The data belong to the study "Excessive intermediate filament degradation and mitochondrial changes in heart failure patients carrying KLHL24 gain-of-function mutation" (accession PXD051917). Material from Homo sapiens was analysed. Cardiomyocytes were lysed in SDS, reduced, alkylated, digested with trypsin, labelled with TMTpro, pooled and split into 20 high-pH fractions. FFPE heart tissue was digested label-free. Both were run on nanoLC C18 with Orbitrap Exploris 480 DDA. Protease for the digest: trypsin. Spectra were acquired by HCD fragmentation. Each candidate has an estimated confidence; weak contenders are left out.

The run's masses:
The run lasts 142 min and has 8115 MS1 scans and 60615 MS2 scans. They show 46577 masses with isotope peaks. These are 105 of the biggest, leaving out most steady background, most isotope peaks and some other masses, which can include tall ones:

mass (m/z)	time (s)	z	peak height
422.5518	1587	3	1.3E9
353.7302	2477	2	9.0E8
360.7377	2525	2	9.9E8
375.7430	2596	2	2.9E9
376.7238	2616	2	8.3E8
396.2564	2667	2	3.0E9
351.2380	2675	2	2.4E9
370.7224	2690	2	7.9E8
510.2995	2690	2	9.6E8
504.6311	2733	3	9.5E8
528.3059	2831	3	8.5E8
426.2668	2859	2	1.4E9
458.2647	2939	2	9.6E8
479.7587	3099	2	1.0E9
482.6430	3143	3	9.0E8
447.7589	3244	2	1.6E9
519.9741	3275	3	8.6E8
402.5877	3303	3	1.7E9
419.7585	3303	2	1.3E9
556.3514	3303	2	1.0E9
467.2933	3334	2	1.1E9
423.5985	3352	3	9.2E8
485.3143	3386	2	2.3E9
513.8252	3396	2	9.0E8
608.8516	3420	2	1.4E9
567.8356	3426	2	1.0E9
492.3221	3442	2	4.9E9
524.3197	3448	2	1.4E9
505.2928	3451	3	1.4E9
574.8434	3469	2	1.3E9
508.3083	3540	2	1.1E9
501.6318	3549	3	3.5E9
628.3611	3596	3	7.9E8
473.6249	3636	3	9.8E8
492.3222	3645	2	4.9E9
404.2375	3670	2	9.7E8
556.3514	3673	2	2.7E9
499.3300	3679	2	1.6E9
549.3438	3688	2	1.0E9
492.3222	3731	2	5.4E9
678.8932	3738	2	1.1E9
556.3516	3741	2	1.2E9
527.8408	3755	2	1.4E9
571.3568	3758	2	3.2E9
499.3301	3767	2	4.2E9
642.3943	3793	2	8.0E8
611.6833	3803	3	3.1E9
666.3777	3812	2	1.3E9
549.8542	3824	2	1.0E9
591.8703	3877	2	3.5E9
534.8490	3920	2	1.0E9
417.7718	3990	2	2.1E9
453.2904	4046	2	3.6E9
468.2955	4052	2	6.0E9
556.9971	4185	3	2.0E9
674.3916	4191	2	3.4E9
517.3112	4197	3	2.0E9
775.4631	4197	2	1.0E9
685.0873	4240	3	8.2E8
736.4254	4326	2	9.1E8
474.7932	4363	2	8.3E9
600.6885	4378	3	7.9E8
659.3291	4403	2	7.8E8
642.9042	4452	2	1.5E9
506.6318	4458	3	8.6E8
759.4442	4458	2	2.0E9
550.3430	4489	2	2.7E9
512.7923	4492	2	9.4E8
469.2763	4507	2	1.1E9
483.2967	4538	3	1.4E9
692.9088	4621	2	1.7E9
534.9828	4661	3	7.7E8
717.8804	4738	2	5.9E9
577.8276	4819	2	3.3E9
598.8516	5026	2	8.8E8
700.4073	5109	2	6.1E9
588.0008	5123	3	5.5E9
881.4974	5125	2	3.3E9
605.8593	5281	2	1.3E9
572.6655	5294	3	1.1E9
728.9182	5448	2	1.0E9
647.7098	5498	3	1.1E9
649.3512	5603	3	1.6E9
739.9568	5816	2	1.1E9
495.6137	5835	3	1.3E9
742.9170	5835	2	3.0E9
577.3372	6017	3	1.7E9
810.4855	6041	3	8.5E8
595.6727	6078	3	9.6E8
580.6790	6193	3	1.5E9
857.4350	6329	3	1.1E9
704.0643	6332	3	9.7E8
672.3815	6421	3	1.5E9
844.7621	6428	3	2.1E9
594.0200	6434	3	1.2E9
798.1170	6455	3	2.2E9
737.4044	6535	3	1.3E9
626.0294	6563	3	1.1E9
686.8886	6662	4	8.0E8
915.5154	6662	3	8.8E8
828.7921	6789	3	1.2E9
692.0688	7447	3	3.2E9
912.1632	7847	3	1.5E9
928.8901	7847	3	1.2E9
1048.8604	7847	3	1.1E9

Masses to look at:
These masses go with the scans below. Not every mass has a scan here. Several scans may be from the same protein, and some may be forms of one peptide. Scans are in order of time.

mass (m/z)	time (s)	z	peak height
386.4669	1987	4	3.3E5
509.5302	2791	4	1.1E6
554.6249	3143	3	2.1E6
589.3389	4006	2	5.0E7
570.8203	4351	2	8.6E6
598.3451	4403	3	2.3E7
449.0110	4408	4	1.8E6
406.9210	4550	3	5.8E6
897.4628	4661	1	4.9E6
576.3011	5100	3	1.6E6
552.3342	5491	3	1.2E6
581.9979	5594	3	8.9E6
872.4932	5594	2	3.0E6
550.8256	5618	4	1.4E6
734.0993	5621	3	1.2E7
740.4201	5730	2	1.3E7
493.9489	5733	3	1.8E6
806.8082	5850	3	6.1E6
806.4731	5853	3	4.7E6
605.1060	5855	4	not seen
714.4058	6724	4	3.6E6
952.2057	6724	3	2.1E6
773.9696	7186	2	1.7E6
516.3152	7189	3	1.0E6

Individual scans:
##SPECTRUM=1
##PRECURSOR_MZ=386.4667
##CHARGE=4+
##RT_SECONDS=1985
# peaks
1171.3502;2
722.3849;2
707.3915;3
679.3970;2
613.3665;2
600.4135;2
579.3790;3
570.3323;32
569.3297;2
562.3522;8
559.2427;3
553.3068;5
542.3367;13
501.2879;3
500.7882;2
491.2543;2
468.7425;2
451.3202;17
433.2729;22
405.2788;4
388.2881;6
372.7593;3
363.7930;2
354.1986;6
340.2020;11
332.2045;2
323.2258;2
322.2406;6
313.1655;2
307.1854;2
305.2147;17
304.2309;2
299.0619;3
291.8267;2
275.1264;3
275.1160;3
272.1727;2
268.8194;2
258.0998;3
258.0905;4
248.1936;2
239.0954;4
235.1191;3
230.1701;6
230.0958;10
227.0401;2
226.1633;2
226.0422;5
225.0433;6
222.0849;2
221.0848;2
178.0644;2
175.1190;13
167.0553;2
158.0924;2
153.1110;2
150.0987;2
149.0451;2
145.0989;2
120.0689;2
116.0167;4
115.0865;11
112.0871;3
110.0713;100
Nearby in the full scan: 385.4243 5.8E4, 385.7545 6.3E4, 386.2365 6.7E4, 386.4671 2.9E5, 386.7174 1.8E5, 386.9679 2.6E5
Annotated peaks: 451.3202 y1, 226.1633 y1++, 579.3790 y2, 433.2729 b1, 570.3323 b2, 707.3915 b3, 354.1986 b3++, 268.8194 b4+++, 562.3522 y2-NH3, 722.3849 y3-NH3, 553.3068 b2-NH3, 405.2788 a1, 542.3367 a2, 679.3970 a3, 230.0958 internal-PC(cam)-CO, 235.1191 internal-HP, 258.0905 internal-PC(cam), 275.1264 internal-HH, 110.0713 immonium H, 305.2147 cleaved tag
Sequence: (tmtpro)-QHHPC(cam)QK(tmtpro)
Match confidence: confident
Source protein: Zinc finger and BTB domain-containing protein 47 (ZBTB47, Q9UFB7)

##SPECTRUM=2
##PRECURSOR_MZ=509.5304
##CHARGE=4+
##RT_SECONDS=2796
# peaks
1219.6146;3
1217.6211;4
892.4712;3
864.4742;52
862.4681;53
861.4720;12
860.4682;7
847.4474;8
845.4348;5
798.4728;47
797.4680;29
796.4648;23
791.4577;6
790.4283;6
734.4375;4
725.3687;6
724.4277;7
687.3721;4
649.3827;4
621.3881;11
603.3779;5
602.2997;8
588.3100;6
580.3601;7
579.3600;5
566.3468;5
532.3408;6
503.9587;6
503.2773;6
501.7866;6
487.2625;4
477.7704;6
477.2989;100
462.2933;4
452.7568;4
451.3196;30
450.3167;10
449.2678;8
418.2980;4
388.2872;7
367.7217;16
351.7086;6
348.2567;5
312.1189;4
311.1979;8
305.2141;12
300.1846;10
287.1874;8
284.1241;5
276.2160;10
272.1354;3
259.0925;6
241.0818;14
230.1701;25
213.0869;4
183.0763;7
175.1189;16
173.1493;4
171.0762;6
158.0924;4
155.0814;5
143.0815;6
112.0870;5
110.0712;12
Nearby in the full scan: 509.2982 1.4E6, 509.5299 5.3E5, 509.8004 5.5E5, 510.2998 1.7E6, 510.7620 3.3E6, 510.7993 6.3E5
Annotated peaks: 175.1189 y1, 487.2625 y5, 588.3100 y6, 725.3687 y7, 462.2933 b3++, 158.0924 y1-NH3, 110.0712 immonium H, 112.0870 immonium R-NH3, 305.2141 cleaved tag
Sequence: (tmtpro)-K(tmtpro)GEQC(cam)VHTASGPR
Match confidence: fairly confident
Source protein: Neurogenic locus notch homolog protein 2 (NOTCH2, Q04721)

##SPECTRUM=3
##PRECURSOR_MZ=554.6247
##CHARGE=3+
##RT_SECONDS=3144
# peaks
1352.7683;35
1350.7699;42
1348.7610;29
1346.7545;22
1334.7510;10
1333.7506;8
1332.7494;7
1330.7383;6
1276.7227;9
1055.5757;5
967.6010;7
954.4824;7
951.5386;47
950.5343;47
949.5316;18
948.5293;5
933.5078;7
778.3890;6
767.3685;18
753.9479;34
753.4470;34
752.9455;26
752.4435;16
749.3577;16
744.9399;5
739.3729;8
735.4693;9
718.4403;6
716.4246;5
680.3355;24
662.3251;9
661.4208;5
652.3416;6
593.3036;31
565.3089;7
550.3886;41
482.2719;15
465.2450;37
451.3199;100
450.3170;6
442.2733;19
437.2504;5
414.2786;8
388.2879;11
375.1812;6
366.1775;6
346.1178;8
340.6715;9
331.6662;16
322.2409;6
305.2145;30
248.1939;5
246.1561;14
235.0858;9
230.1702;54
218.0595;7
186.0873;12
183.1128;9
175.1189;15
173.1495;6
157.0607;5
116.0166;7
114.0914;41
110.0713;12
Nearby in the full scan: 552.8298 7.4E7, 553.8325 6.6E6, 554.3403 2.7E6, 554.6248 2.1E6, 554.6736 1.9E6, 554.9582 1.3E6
Annotated peaks: 451.3199 y1, 550.3886 y2, 735.4693 y4, 465.2450 b1, 593.3036 b2, 680.3355 b3, 767.3685 b4, 661.4208 y3-NH3, 718.4403 y4-NH3, 662.3251 b3-H2O, 749.3577 b4-H2O, 437.2504 a1, 565.3089 a2, 652.3416 a3, 739.3729 a4, 346.1178 internal-C(cam)GQ, 305.2145 cleaved tag
Sequence: (tmtpro)-C(cam)QSSC(cam)GQVK(tmtpro)
Match confidence: confident
Source protein: Neurogenic locus notch homolog protein 2 (NOTCH2, Q04721)

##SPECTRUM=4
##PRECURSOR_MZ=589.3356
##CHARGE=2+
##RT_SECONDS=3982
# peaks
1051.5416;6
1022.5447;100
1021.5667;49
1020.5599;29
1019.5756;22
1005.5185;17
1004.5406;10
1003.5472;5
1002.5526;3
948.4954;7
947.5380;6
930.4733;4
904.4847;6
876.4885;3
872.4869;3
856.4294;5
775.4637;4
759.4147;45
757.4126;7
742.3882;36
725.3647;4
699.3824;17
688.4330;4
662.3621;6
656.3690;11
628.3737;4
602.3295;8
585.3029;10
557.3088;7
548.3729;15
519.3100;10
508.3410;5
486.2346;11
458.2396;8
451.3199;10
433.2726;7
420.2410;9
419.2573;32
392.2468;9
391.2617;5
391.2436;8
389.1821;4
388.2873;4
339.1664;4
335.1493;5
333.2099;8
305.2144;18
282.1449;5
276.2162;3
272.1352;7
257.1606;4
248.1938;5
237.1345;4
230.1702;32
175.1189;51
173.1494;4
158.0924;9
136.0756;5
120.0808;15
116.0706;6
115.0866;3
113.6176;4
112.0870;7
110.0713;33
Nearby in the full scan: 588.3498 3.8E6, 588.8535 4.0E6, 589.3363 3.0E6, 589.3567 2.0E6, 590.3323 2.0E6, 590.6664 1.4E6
Annotated peaks: 175.1189 y1, 662.3621 y6, 759.4147 y7, 419.2573 b1, 757.4126 b5, 904.4847 b6, 1003.5472 b7, 158.0924 y1-NH3, 257.1606 y2-NH3, 742.3882 y7-NH3, 391.2617 a1, 876.4885 a6, 282.1449 internal-PPS, 339.1664 internal-PPSG, 389.1821 internal-PSGF, 486.2346 internal-PPSGF, 585.3029 internal-PPSGFV, 112.0870 immonium R-NH3, 120.0808 immonium F, 305.2144 cleaved tag
Sequence: (tmtpro)-NPPSGFVR
Match confidence: confident
Source protein: Rho-associated protein kinase 1 (ROCK1, Q13464)

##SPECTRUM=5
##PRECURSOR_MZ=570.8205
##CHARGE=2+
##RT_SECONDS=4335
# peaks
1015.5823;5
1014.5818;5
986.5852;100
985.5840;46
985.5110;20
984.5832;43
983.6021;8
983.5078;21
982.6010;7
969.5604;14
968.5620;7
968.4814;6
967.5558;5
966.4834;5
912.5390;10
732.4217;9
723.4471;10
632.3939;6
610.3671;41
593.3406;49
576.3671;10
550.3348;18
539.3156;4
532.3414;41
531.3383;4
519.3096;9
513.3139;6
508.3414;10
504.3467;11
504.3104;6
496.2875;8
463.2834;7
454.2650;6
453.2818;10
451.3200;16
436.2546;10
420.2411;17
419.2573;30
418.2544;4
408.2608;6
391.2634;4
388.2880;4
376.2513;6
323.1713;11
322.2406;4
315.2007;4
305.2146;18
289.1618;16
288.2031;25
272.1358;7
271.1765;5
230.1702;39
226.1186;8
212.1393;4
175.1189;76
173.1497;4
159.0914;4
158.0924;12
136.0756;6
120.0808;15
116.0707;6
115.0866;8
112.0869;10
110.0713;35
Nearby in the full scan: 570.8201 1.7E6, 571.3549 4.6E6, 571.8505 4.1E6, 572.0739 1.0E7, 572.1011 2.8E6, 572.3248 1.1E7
Annotated peaks: 175.1189 y1, 289.1618 y2, 463.2834 b2, 576.3671 b3, 158.0924 y1-NH3, 272.1358 y2-NH3, 112.0869 immonium R-NH3, 120.0808 immonium F, 305.2146 cleaved tag
Sequence: (tmtpro)-SALFENR
Match confidence: confident
Source protein: Protein KTI12 homolog (KTI12, Q96EK9)

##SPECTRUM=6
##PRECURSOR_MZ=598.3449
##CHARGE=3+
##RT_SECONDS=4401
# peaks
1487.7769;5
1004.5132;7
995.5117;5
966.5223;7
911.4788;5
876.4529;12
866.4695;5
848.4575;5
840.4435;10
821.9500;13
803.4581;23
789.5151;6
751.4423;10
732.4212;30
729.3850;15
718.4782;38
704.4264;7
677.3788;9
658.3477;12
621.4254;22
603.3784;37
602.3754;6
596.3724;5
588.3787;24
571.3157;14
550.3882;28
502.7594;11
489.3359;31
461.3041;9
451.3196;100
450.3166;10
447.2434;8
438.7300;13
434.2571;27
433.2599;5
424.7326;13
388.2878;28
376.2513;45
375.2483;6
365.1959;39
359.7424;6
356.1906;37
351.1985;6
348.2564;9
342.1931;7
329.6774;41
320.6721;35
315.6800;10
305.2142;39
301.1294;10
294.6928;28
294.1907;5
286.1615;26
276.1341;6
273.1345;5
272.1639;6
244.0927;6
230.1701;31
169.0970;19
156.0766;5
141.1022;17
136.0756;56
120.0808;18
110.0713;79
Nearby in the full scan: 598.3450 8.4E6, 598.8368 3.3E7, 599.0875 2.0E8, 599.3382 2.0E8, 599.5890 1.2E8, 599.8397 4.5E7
Annotated peaks: 451.3196 y1, 550.3882 y2, 621.4254 y3, 718.4782 y4, 359.7424 y4++, 789.5151 y5, 434.2571 b1, 571.3157 b2, 286.1615 b2++, 658.3477 b3, 329.6774 b3++, 729.3850 b4, 365.1959 b4++, 876.4529 b5, 438.7300 b5++, 1004.5132 b6, 502.7594 b6++, 320.6721 b3-H2O++, 356.1906 b4-H2O++, 848.4575 a5, 141.1022 internal-AP-CO, 169.0970 internal-AP, 276.1341 internal-FQ, 110.0713 immonium H, 120.0808 immonium F, 305.2142 cleaved tag
Sequence: (tmtpro)-EHSAFQAPAVK(tmtpro)
Match confidence: confident
Source protein: Translocating chain-associated membrane protein 1 (TRAM1, Q15629)
Apparently also in the isolation window: (tmtpro)-AINEAYK(tmtpro)EDYHK(tmtpro) (4+, m/z 599.09): 489.3359 b2, 588.3787 y2, 603.3784 b3, 732.4212 b4, 751.4423 y3, 803.4581 b5, 866.4695 y4, 966.5223 b6, 995.5117 y5

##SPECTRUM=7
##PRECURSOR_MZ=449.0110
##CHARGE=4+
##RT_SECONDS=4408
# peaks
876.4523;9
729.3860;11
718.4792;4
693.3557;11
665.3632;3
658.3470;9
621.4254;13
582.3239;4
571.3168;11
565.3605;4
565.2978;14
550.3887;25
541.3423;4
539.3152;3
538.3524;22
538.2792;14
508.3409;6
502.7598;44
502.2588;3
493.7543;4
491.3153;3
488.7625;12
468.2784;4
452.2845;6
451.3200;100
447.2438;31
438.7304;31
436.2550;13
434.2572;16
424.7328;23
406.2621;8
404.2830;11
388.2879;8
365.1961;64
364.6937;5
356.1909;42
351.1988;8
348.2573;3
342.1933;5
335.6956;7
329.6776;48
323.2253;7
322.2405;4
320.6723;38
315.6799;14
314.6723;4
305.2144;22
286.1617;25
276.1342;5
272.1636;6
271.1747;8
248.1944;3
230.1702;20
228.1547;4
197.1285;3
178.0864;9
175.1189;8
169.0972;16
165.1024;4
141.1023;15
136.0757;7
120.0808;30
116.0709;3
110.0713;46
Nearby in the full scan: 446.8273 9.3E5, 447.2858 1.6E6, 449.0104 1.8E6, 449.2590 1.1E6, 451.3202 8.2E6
Same neutral mass as scan 6, at another charge and at about the same time. Shared peaks include scan 6's b4++, b5, b5++, b6++, y1, y2, y3 and y4.
Annotated peaks: 451.3200 y1, 550.3887 y2, 621.4254 y3, 718.4792 y4, 434.2572 b1, 571.3168 b2, 286.1617 b2++, 658.3470 b3, 329.6776 b3++, 729.3860 b4, 365.1961 b4++, 876.4523 b5, 438.7304 b5++, 502.7598 b6++, 538.2792 b7++, 320.6723 b3-H2O++, 356.1909 b4-H2O++, 493.7543 b6-H2O++, 406.2621 a1, 141.1023 internal-AP-CO, 169.0972 internal-AP, 276.1342 internal-FQ, 110.0713 immonium H, 120.0808 immonium F, 305.2144 cleaved tag
Sequence: (tmtpro)-EHSAFQAPAVK(tmtpro)
Match confidence: confident
Source protein: Translocating chain-associated membrane protein 1 (TRAM1, Q15629)

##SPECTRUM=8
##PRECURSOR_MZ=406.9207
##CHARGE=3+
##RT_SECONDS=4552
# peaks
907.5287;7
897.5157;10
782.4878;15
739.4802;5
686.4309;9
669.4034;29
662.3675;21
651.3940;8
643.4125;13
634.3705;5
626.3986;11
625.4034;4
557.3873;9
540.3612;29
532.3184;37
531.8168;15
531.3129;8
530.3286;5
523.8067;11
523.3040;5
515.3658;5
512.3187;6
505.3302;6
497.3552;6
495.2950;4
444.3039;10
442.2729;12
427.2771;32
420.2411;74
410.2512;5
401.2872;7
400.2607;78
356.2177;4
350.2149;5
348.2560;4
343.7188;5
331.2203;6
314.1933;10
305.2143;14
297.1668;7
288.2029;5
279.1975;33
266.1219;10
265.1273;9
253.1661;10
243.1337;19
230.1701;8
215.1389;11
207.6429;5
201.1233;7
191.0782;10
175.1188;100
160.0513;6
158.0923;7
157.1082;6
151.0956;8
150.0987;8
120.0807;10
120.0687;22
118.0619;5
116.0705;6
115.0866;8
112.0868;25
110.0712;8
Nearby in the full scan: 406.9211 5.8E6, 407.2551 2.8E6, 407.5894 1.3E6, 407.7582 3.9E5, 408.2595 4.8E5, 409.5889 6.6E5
Annotated peaks: 175.1188 y1, 331.2203 y2, 444.3039 y3, 557.3873 y4, 279.1975 y4++, 686.4309 y5, 343.7188 y5++, 400.2607 y6++, 420.2411 b1, 662.3675 b3, 157.1082 y1-H2O, 158.0923 y1-NH3, 314.1933 y2-NH3, 427.2771 y3-NH3, 540.3612 y4-NH3, 669.4034 y5-NH3, 782.4878 y6-NH3, 505.3302 a2, 634.3705 a3, 215.1389 internal-IE-CO, 243.1337 internal-IE, 356.2177 internal-IEI, 512.3187 internal-EILR, 112.0868 immonium R-NH3, 305.2143 cleaved tag
Sequence: (tmtpro)-DIEILRR
Match confidence: confident
Source protein: Rho-associated protein kinase 1 (ROCK1, Q13464)

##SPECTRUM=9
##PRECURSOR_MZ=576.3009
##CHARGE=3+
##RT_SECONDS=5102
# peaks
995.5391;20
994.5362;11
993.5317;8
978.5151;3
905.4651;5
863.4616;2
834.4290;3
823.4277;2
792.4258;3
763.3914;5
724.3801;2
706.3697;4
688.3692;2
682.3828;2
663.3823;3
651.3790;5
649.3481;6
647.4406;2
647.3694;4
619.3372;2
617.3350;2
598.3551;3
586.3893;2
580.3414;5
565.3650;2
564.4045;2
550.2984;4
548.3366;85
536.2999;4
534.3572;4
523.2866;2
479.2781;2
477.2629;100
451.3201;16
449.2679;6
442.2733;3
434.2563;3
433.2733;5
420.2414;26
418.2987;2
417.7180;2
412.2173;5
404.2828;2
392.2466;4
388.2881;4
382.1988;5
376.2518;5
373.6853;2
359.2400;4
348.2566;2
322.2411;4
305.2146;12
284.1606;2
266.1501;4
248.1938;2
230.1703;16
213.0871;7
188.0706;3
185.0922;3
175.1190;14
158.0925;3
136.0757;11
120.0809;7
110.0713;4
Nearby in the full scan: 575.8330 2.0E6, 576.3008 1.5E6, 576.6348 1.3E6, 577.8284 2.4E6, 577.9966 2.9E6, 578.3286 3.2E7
Annotated peaks: 175.1190 y1, 617.3350 y6, 688.3692 y7, 433.2733 b1, 580.3414 b2, 651.3790 b3, 158.0925 y1-NH3, 120.0809 immonium F, 305.2146 cleaved tag
Sequence: (tmtpro)-QFAMDAAATAAAQR
Match confidence: fairly confident
Source protein: Angiomotin-like protein 2 (AMOTL2, Q9Y2J4)

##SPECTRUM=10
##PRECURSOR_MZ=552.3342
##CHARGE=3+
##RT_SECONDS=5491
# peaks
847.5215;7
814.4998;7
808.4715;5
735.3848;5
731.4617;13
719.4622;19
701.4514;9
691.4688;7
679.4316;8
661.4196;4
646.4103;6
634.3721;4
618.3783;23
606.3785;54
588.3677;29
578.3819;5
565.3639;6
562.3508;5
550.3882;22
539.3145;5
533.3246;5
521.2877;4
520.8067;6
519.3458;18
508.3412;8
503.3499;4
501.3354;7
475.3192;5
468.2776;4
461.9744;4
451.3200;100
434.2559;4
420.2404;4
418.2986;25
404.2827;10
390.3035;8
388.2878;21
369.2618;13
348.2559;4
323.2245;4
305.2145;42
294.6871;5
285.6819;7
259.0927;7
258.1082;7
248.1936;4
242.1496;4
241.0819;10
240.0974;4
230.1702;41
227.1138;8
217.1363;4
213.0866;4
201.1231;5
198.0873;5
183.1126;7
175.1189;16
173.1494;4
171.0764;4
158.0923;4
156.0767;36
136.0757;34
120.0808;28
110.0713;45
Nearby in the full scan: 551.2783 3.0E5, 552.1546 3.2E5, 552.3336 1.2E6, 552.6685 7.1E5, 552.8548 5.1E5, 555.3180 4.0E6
Annotated peaks: 451.3200 y1, 550.3882 y2, 679.4316 y3, 808.4715 y4, 418.2986 b1, 519.3458 b2, 606.3785 b3, 719.4622 b4, 847.5215 b5, 661.4196 y3-H2O, 501.3354 b2-H2O, 588.3677 b3-H2O, 701.4514 b4-H2O, 390.3035 a1, 578.3819 a3, 691.4688 a4, 305.2145 cleaved tag
Sequence: (tmtpro)-ITSLQEEVK(tmtpro)
Match confidence: confident
Source protein: Rho-associated protein kinase 1 (ROCK1, Q13464)

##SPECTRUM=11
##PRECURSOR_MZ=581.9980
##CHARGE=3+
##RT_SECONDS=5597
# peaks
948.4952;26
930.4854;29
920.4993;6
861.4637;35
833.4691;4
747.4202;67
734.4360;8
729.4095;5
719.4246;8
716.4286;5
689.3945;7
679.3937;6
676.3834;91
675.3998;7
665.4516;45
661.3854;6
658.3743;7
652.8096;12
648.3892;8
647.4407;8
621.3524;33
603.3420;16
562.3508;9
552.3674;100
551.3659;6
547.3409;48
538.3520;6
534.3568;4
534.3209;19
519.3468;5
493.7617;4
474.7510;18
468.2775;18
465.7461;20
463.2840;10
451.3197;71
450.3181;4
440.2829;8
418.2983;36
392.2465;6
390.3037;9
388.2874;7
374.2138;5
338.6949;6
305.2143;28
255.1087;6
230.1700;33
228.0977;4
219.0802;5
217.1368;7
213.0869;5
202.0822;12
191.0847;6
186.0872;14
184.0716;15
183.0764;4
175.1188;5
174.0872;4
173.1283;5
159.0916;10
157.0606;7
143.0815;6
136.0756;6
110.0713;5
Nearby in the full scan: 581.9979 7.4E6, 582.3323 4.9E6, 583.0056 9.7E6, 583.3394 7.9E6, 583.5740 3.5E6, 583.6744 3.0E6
Annotated peaks: 451.3197 y1, 552.3674 y2, 665.4516 y3, 418.2983 b1, 547.3409 b2, 676.3834 b3, 747.4202 b4, 861.4637 b5, 948.4952 b6, 534.3568 y2-H2O, 647.4407 y3-H2O, 658.3743 b3-H2O, 729.4095 b4-H2O, 930.4854 b6-H2O, 390.3037 a1, 519.3468 a2, 648.3892 a3, 719.4246 a4, 833.4691 a5, 920.4993 a6, 174.0872 internal-NS-CO, 184.0716 internal-NS-H2O, 186.0872 internal-AN, 191.0847 internal-SM-CO, 202.0822 internal-NS, 219.0802 internal-SM, 305.2143 cleaved tag
Sequence: (tmtpro)-LEEANSMLTK(tmtpro)
Match confidence: confident
Source protein: Rho-associated protein kinase 1 (ROCK1, Q13464)

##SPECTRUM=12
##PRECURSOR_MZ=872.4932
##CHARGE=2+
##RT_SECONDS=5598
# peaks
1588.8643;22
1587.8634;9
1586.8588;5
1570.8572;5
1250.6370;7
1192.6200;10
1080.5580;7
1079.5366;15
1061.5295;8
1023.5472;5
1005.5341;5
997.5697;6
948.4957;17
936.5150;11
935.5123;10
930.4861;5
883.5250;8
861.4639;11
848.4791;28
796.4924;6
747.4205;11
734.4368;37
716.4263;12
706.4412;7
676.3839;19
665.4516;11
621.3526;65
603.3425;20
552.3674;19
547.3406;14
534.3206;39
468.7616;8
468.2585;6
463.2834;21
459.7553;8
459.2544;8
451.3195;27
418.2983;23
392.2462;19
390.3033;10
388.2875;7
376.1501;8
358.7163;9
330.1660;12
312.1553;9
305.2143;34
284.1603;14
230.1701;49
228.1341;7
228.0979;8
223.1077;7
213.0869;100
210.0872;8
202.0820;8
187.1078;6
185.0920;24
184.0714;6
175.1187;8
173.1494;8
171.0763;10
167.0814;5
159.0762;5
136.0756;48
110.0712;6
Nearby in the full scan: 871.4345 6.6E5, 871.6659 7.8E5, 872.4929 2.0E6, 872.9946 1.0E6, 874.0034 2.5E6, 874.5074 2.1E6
The same neutral mass as scan 11, at another charge and at about the same time. Recurring here: that scan's b2, b3, b4, b5, b6, y1, y2 and y3.
Annotated peaks: 451.3195 y1, 552.3674 y2, 665.4516 y3, 796.4924 y4, 883.5250 y5, 997.5697 y6, 418.2983 b1, 547.3406 b2, 676.3839 b3, 747.4205 b4, 861.4639 b5, 948.4957 b6, 1079.5366 b7, 1192.6200 b8, 930.4861 b6-H2O, 1061.5295 b7-H2O, 390.3033 a1, 305.2143 cleaved tag
Sequence: (tmtpro)-LEEANSMLTK(tmtpro)
Match confidence: confident
Source protein: Rho-associated protein kinase 1 (ROCK1, Q13464)

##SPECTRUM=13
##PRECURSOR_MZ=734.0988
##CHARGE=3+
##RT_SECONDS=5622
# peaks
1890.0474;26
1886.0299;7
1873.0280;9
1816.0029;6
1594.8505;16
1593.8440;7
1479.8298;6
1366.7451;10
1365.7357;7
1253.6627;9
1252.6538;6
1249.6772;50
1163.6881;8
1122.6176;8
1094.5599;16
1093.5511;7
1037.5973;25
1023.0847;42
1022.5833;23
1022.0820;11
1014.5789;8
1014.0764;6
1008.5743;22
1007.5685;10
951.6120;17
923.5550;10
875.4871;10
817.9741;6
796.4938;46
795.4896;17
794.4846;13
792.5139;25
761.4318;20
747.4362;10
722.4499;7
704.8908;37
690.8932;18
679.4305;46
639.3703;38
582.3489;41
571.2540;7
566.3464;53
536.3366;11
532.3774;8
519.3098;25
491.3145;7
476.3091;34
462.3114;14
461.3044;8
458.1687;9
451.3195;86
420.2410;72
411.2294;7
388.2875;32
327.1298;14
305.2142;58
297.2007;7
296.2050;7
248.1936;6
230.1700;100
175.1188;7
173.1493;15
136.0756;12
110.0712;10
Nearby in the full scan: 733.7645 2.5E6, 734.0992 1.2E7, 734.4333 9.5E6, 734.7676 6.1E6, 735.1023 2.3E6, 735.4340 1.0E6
Annotated peaks: 451.3195 y1, 566.3464 y2, 679.4305 y3, 792.5139 y4, 923.5550 y5, 1037.5973 y6, 1249.6772 y8, 420.2410 b1, 519.3098 b2, 951.6120 b3, 476.3091 b3++, 1163.6881 b5, 582.3489 b5++, 639.3703 b6++, 704.8908 b7++, 761.4318 b8++, 817.9741 b9++, 875.4871 b10++, 491.3145 a2, 327.1298 internal-PDN, 458.1687 internal-PDNM, 532.3774 internal-VK(tmtpro), 571.2540 internal-PDNML, 305.2142 cleaved tag
Sequence: (tmtpro)-DVK(tmtpro)PDNMLLDK(tmtpro)
Match confidence: confident
Source protein: Rho-associated protein kinase 1 (ROCK1, Q13464) (or a close relative)

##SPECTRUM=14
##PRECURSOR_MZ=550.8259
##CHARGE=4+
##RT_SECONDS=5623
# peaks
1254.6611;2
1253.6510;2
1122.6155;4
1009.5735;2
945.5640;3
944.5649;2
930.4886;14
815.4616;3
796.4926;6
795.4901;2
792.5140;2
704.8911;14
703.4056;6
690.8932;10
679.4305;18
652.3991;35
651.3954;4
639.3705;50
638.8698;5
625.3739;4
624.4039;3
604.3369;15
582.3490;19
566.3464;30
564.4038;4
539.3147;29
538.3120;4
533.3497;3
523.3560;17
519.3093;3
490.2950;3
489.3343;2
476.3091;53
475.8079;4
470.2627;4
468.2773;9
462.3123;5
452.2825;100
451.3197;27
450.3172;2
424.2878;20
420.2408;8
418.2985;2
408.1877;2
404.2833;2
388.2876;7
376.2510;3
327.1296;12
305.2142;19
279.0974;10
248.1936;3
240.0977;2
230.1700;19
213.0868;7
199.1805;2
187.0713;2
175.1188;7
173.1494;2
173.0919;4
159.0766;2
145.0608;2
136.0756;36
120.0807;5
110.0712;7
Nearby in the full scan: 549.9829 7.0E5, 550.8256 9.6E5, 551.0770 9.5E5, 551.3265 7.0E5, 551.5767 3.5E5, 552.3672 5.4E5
The same neutral mass as scan 13, in a different charge state and at about the same time. Shared peaks include scan 13's b3++, b5++, b6++, b7++, y1, y2, y3 and y4.
Annotated peaks: 451.3197 y1, 566.3464 y2, 679.4305 y3, 792.5140 y4, 420.2408 b1, 519.3093 b2, 476.3091 b3++, 582.3490 b5++, 639.3705 b6++, 704.8911 b7++, 327.1296 internal-PDN, 305.2142 cleaved tag
Sequence: (tmtpro)-DVK(tmtpro)PDNMLLDK(tmtpro)
Match confidence: confident
Source protein: Rho-associated protein kinase 1 (ROCK1, Q13464) (or a close relative)

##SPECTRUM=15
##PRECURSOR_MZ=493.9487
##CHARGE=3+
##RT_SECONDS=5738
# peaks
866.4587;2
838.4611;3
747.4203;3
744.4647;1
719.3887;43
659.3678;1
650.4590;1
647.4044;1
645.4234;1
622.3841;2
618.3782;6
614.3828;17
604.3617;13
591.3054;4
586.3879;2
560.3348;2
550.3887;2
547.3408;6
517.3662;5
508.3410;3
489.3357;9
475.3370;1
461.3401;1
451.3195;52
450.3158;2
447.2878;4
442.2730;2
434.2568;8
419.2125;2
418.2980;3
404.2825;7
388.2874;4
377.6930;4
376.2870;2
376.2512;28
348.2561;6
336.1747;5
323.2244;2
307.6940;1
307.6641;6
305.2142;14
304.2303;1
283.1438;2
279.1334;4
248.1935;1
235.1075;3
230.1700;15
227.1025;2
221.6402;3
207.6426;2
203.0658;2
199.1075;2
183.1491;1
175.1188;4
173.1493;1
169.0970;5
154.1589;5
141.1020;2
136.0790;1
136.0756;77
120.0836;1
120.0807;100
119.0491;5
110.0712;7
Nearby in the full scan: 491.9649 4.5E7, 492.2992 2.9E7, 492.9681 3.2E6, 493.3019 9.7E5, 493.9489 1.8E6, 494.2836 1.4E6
Annotated peaks: 451.3195 y1, 614.3828 y2, 307.6940 y2++, 376.2512 b1, 489.3357 b2, 604.3617 b3, 719.3887 b4, 866.4587 b5, 348.2561 a1, 461.3401 a2, 838.4611 a5, 120.0807 immonium F, 136.0756 immonium Y, 305.2142 cleaved tag
Sequence: (tmtpro)-ALDDFYK(tmtpro)
Match confidence: fairly confident
Source protein: Protein pelota homolog (PELO, Q9BRX2)

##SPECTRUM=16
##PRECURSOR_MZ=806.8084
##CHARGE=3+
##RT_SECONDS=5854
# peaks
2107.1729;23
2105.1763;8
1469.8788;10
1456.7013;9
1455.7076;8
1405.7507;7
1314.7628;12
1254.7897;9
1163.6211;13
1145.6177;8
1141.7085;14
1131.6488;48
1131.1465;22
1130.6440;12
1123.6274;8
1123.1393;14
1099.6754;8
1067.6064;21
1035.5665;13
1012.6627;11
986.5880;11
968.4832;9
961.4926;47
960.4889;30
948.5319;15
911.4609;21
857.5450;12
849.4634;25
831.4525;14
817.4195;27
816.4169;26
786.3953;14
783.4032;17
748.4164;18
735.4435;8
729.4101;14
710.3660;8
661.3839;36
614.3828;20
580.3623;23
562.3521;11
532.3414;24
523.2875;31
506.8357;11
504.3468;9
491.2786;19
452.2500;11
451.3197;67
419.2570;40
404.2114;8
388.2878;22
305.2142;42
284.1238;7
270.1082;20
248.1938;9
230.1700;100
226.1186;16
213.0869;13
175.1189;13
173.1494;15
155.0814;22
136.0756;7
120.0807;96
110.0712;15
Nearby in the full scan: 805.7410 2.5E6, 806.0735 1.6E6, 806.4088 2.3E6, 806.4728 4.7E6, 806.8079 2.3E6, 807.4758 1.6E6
Annotated peaks: 451.3197 y1, 580.3623 y2, 1012.6627 y3, 506.8357 y3++, 1141.7085 y4, 1254.7897 y5, 1469.8788 y7, 735.4435 y7++, 419.2570 b1, 532.3414 b2, 661.3839 b3, 748.4164 b4, 849.4634 b5, 948.5319 b6, 1035.5665 b7, 1163.6211 b8, 1405.7507 b10, 562.3521 y2-H2O, 831.4525 b5-H2O, 1145.6177 b8-H2O, 504.3468 a2, 305.2142 cleaved tag
Sequence: (tmtpro)-NLESTVSQIEK(tmtpro)EK(tmtpro) picked at isotope +1
Match confidence: confident
Source protein: Rho-associated protein kinase 1 (ROCK1, Q13464)

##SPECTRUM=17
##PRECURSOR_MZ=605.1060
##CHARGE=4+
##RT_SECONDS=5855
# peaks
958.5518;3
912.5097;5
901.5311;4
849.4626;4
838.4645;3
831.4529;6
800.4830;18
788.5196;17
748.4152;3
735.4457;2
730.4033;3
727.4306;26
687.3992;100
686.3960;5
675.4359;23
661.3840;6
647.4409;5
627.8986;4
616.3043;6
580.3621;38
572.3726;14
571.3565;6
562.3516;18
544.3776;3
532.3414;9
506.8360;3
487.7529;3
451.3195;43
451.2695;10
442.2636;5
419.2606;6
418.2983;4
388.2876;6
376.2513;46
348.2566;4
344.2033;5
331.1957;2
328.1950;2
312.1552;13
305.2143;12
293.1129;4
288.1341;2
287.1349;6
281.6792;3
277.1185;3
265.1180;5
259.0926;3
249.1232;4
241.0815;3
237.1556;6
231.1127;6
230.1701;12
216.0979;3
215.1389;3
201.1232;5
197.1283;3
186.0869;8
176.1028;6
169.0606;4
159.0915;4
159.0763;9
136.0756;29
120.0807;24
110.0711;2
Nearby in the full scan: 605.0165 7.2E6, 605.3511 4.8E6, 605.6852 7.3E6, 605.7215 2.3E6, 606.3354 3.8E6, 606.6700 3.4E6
Annotated peaks: 451.3195 y1, 580.3621 y2, 506.8360 y3++, 571.3565 y4++, 627.8986 y5++, 735.4457 y7++, 419.2606 b1, 532.3414 b2, 661.3840 b3, 748.4152 b4, 849.4626 b5, 562.3516 y2-H2O, 281.6792 y2-H2O++, 730.4033 b4-H2O, 831.4529 b5-H2O, 675.4359 internal-IEK(tmtpro), 305.2143 cleaved tag
Sequence: (tmtpro)-NLESTVSQIEK(tmtpro)EK(tmtpro)
Match confidence: confident
Source protein: Rho-associated protein kinase 1 (ROCK1, Q13464)

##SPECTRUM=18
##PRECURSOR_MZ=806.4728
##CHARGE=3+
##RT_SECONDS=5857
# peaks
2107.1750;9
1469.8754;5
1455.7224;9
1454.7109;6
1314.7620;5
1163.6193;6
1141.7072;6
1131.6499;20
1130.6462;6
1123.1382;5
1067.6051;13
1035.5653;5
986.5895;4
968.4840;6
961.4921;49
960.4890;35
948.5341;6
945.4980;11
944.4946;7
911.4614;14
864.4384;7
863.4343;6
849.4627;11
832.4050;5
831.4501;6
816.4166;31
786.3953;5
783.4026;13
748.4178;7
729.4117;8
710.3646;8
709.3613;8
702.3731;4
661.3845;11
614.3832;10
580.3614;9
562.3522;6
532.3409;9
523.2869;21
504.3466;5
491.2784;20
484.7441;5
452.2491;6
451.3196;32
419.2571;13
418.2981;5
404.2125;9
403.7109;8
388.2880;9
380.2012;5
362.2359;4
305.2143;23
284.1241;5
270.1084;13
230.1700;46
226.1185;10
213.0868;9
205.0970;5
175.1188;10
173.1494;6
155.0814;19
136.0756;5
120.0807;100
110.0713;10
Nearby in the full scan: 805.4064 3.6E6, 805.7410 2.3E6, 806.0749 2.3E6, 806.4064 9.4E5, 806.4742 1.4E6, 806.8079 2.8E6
Same neutral mass as scan 17, at another charge and at about the same time. Recurring here: scan 17's b1, b2, b3, b4, b5, y1 and y2.
Annotated peaks: 451.3196 y1, 580.3614 y2, 1141.7072 y4, 1469.8754 y7, 419.2571 b1, 532.3409 b2, 661.3845 b3, 748.4178 b4, 849.4627 b5, 948.5341 b6, 1035.5653 b7, 1163.6193 b8, 562.3522 y2-H2O, 831.4501 b5-H2O, 504.3466 a2, 305.2143 cleaved tag
Sequence: (tmtpro)-NLESTVSQIEK(tmtpro)EK(tmtpro)
Match confidence: confident
Source protein: Rho-associated protein kinase 1 (ROCK1, Q13464)

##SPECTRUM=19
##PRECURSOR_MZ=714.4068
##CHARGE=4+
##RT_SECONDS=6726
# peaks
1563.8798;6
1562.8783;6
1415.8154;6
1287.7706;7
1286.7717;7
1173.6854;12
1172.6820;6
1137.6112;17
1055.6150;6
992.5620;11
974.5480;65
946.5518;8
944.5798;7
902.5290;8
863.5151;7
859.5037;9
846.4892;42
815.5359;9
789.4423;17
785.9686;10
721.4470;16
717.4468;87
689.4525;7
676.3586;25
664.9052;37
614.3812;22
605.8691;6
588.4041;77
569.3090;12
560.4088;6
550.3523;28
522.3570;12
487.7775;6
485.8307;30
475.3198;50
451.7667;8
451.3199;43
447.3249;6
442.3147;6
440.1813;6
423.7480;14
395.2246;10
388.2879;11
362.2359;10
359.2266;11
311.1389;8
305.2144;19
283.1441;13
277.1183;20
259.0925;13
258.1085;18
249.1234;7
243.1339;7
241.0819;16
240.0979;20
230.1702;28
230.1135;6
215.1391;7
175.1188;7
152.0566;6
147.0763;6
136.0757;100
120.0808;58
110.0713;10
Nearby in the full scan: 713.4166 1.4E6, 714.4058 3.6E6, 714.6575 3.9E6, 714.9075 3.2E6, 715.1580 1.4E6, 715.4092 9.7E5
Annotated peaks: 451.3199 y1, 442.3147 y2++, 485.8307 y3++, 550.3523 y4++, 614.3812 y5++, 664.9052 y6++, 721.4470 y7++, 785.9686 y8++, 859.5037 y9++, 362.2359 b1, 475.3198 b2, 588.4041 b3, 717.4468 b4, 846.4892 b5, 974.5480 b6, 1137.6112 b7, 605.8691 y5-NH3++, 447.3249 a2, 560.4088 a3, 689.4525 a4, 946.5518 a6, 215.1391 internal-LT, 230.1135 internal-TQ, 240.0979 internal-EQ-H2O, 241.0819 internal-EE-H2O, 243.1339 internal-LE, 249.1234 internal-FE-CO, 258.1085 internal-EQ, 259.0925 internal-EE, 277.1183 internal-FE, 283.1441 internal-YF-CO, 311.1389 internal-YF, 440.1813 internal-YFE, 120.0808 immonium F, 136.0757 immonium Y, 305.2144 cleaved tag
Sequence: (tmtpro)-GLLEEQYFELTQESK(tmtpro)K(tmtpro)
Match confidence: confident
Source protein: Rho-associated protein kinase 1 (ROCK1, Q13464)

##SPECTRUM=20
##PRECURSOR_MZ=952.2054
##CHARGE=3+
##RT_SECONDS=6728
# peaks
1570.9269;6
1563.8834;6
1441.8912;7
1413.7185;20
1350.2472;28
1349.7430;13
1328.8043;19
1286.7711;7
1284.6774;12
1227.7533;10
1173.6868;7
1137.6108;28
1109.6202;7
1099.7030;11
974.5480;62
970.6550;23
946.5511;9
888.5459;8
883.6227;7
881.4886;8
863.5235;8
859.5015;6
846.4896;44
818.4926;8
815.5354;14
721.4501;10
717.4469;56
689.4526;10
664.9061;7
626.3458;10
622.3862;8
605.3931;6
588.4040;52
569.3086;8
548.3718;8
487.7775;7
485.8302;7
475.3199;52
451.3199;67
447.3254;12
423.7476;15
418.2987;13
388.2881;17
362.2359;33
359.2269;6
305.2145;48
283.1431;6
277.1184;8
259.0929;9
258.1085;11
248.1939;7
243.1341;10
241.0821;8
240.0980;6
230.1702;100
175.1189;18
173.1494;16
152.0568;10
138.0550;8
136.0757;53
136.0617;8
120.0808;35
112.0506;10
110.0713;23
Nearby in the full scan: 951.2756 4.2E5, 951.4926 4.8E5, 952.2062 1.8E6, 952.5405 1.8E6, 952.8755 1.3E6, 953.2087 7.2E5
Same neutral mass as scan 19, in a different charge state and at about the same time. Shared peaks include scan 19's b5, b6, b7, y1, y3++, y6++, y7++ and y9++.
Annotated peaks: 451.3199 y1, 883.6227 y2, 970.6550 y3, 485.8302 y3++, 1099.7030 y4, 1227.7533 y5, 1328.8043 y6, 664.9061 y6++, 1441.8912 y7, 721.4501 y7++, 1570.9269 y8, 859.5015 y9++, 362.2359 b1, 475.3199 b2, 588.4040 b3, 717.4469 b4, 846.4896 b5, 974.5480 b6, 1137.6108 b7, 1284.6774 b8, 1413.7185 b9, 447.3254 a2, 689.4526 a4, 818.4926 a5, 946.5511 a6, 1109.6202 a7, 240.0980 internal-EQ-H2O, 241.0821 internal-EE-H2O, 243.1341 internal-LE, 258.1085 internal-EQ, 259.0929 internal-EE, 277.1184 internal-FE, 120.0808 immonium F, 136.0757 immonium Y, 305.2145 cleaved tag
Sequence: (tmtpro)-GLLEEQYFELTQESK(tmtpro)K(tmtpro)
Match confidence: confident
Source protein: Rho-associated protein kinase 1 (ROCK1, Q13464)

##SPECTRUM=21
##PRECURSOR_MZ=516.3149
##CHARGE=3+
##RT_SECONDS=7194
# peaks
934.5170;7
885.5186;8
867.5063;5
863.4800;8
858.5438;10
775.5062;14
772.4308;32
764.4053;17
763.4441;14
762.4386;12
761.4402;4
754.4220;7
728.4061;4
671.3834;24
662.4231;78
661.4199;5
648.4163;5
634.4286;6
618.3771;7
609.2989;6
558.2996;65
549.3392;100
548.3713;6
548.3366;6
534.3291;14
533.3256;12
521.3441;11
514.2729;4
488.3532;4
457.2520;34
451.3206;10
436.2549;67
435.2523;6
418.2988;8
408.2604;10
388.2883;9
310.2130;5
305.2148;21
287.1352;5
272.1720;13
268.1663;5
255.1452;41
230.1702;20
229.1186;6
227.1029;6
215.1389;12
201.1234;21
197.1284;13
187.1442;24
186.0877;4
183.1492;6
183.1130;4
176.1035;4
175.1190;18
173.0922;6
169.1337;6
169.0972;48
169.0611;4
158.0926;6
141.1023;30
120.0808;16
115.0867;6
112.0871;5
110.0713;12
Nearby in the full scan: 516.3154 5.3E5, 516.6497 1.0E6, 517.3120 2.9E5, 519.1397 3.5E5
Annotated peaks: 175.1190 y1, 272.1720 y2, 457.2520 y4, 558.2996 y5, 671.3834 y6, 772.4308 y7, 885.5186 y8, 436.2549 b1, 549.3392 b2, 662.4231 b3, 775.5062 b4, 158.0926 y1-NH3, 255.1452 y2-NH3, 754.4220 y7-H2O, 867.5063 y8-H2O, 858.5438 b5-H2O, 408.2604 a1, 521.3441 a2, 634.4286 a3, 186.0877 internal-GQ, 187.1442 internal-LT-CO, 197.1284 internal-LT-H2O, 215.1389 internal-LT, 287.1352 internal-TGQ, 112.0871 immonium R-NH3, 305.2148 cleaved tag
Sequence: (tmtpro)-MILLTLTGQPR
Match confidence: confident
Source protein: NADH-ubiquinone oxidoreductase chain 5 (MT-ND5, P03915)

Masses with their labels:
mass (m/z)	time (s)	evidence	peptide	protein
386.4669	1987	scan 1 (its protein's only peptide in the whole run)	(tmtpro)-QHHPC(cam)QK(tmtpro)	ZBTB47 (rests on one peptide)
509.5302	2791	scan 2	(tmtpro)-K(tmtpro)GEQC(cam)VHTASGPR	NOTCH2
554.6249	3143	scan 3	(tmtpro)-C(cam)QSSC(cam)GQVK(tmtpro)	NOTCH2
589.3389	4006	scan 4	(tmtpro)-NPPSGFVR	ROCK1
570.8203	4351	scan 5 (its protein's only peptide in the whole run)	(tmtpro)-SALFENR	KTI12 (rests on one peptide)
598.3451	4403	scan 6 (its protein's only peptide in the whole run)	(tmtpro)-EHSAFQAPAVK(tmtpro)	TRAM1 (rests on one peptide)
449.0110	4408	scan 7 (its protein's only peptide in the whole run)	(tmtpro)-EHSAFQAPAVK(tmtpro)	TRAM1 (rests on one peptide)
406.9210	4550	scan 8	(tmtpro)-DIEILRR	ROCK1
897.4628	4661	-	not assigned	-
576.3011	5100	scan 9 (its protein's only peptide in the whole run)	(tmtpro)-QFAMDAAATAAAQR	AMOTL2 (rests on one peptide)
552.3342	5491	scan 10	(tmtpro)-ITSLQEEVK(tmtpro)	ROCK1
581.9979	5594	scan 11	(tmtpro)-LEEANSMLTK(tmtpro)	ROCK1
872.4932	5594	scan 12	(tmtpro)-LEEANSMLTK(tmtpro)	ROCK1
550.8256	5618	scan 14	(tmtpro)-DVK(tmtpro)PDNMLLDK(tmtpro)	ROCK1 (or a close relative)
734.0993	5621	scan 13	(tmtpro)-DVK(tmtpro)PDNMLLDK(tmtpro)	ROCK1 (or a close relative)
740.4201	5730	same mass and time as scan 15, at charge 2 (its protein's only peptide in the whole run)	(tmtpro)-ALDDFYK(tmtpro)	PELO (rests on one peptide)
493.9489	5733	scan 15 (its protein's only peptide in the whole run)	(tmtpro)-ALDDFYK(tmtpro)	PELO (rests on one peptide)
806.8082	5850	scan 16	(tmtpro)-NLESTVSQIEK(tmtpro)EK(tmtpro) picked at isotope +1	ROCK1
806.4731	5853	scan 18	(tmtpro)-NLESTVSQIEK(tmtpro)EK(tmtpro)	ROCK1
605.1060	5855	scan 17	(tmtpro)-NLESTVSQIEK(tmtpro)EK(tmtpro)	ROCK1
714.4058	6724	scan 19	(tmtpro)-GLLEEQYFELTQESK(tmtpro)K(tmtpro)	ROCK1
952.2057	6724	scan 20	(tmtpro)-GLLEEQYFELTQESK(tmtpro)K(tmtpro)	ROCK1
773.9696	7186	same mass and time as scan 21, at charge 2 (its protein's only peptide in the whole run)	(tmtpro)-MILLTLTGQPR	MT-ND5 (rests on one peptide)
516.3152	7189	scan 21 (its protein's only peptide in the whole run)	(tmtpro)-MILLTLTGQPR	MT-ND5 (rests on one peptide)

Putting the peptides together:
- Scans 2 and 3: 2 peptides of Neurogenic locus notch homolog protein 2 (NOTCH2, Q04721). These scans cover residues 1342-1350 and 1353-1365 of its 2471 residues.
- Scans 4, 8, 10, 11, 12, 13, 14, 16, 17, 18, 19 and 20: 7 peptides of Rho-associated protein kinase 1 (ROCK1, Q13464). These scans cover residues 198-208, 476-488, 631-639, 907-922, 941-957 and 1319-1326 of its 1354 residues. 1 of the peptides could also come from a close relative.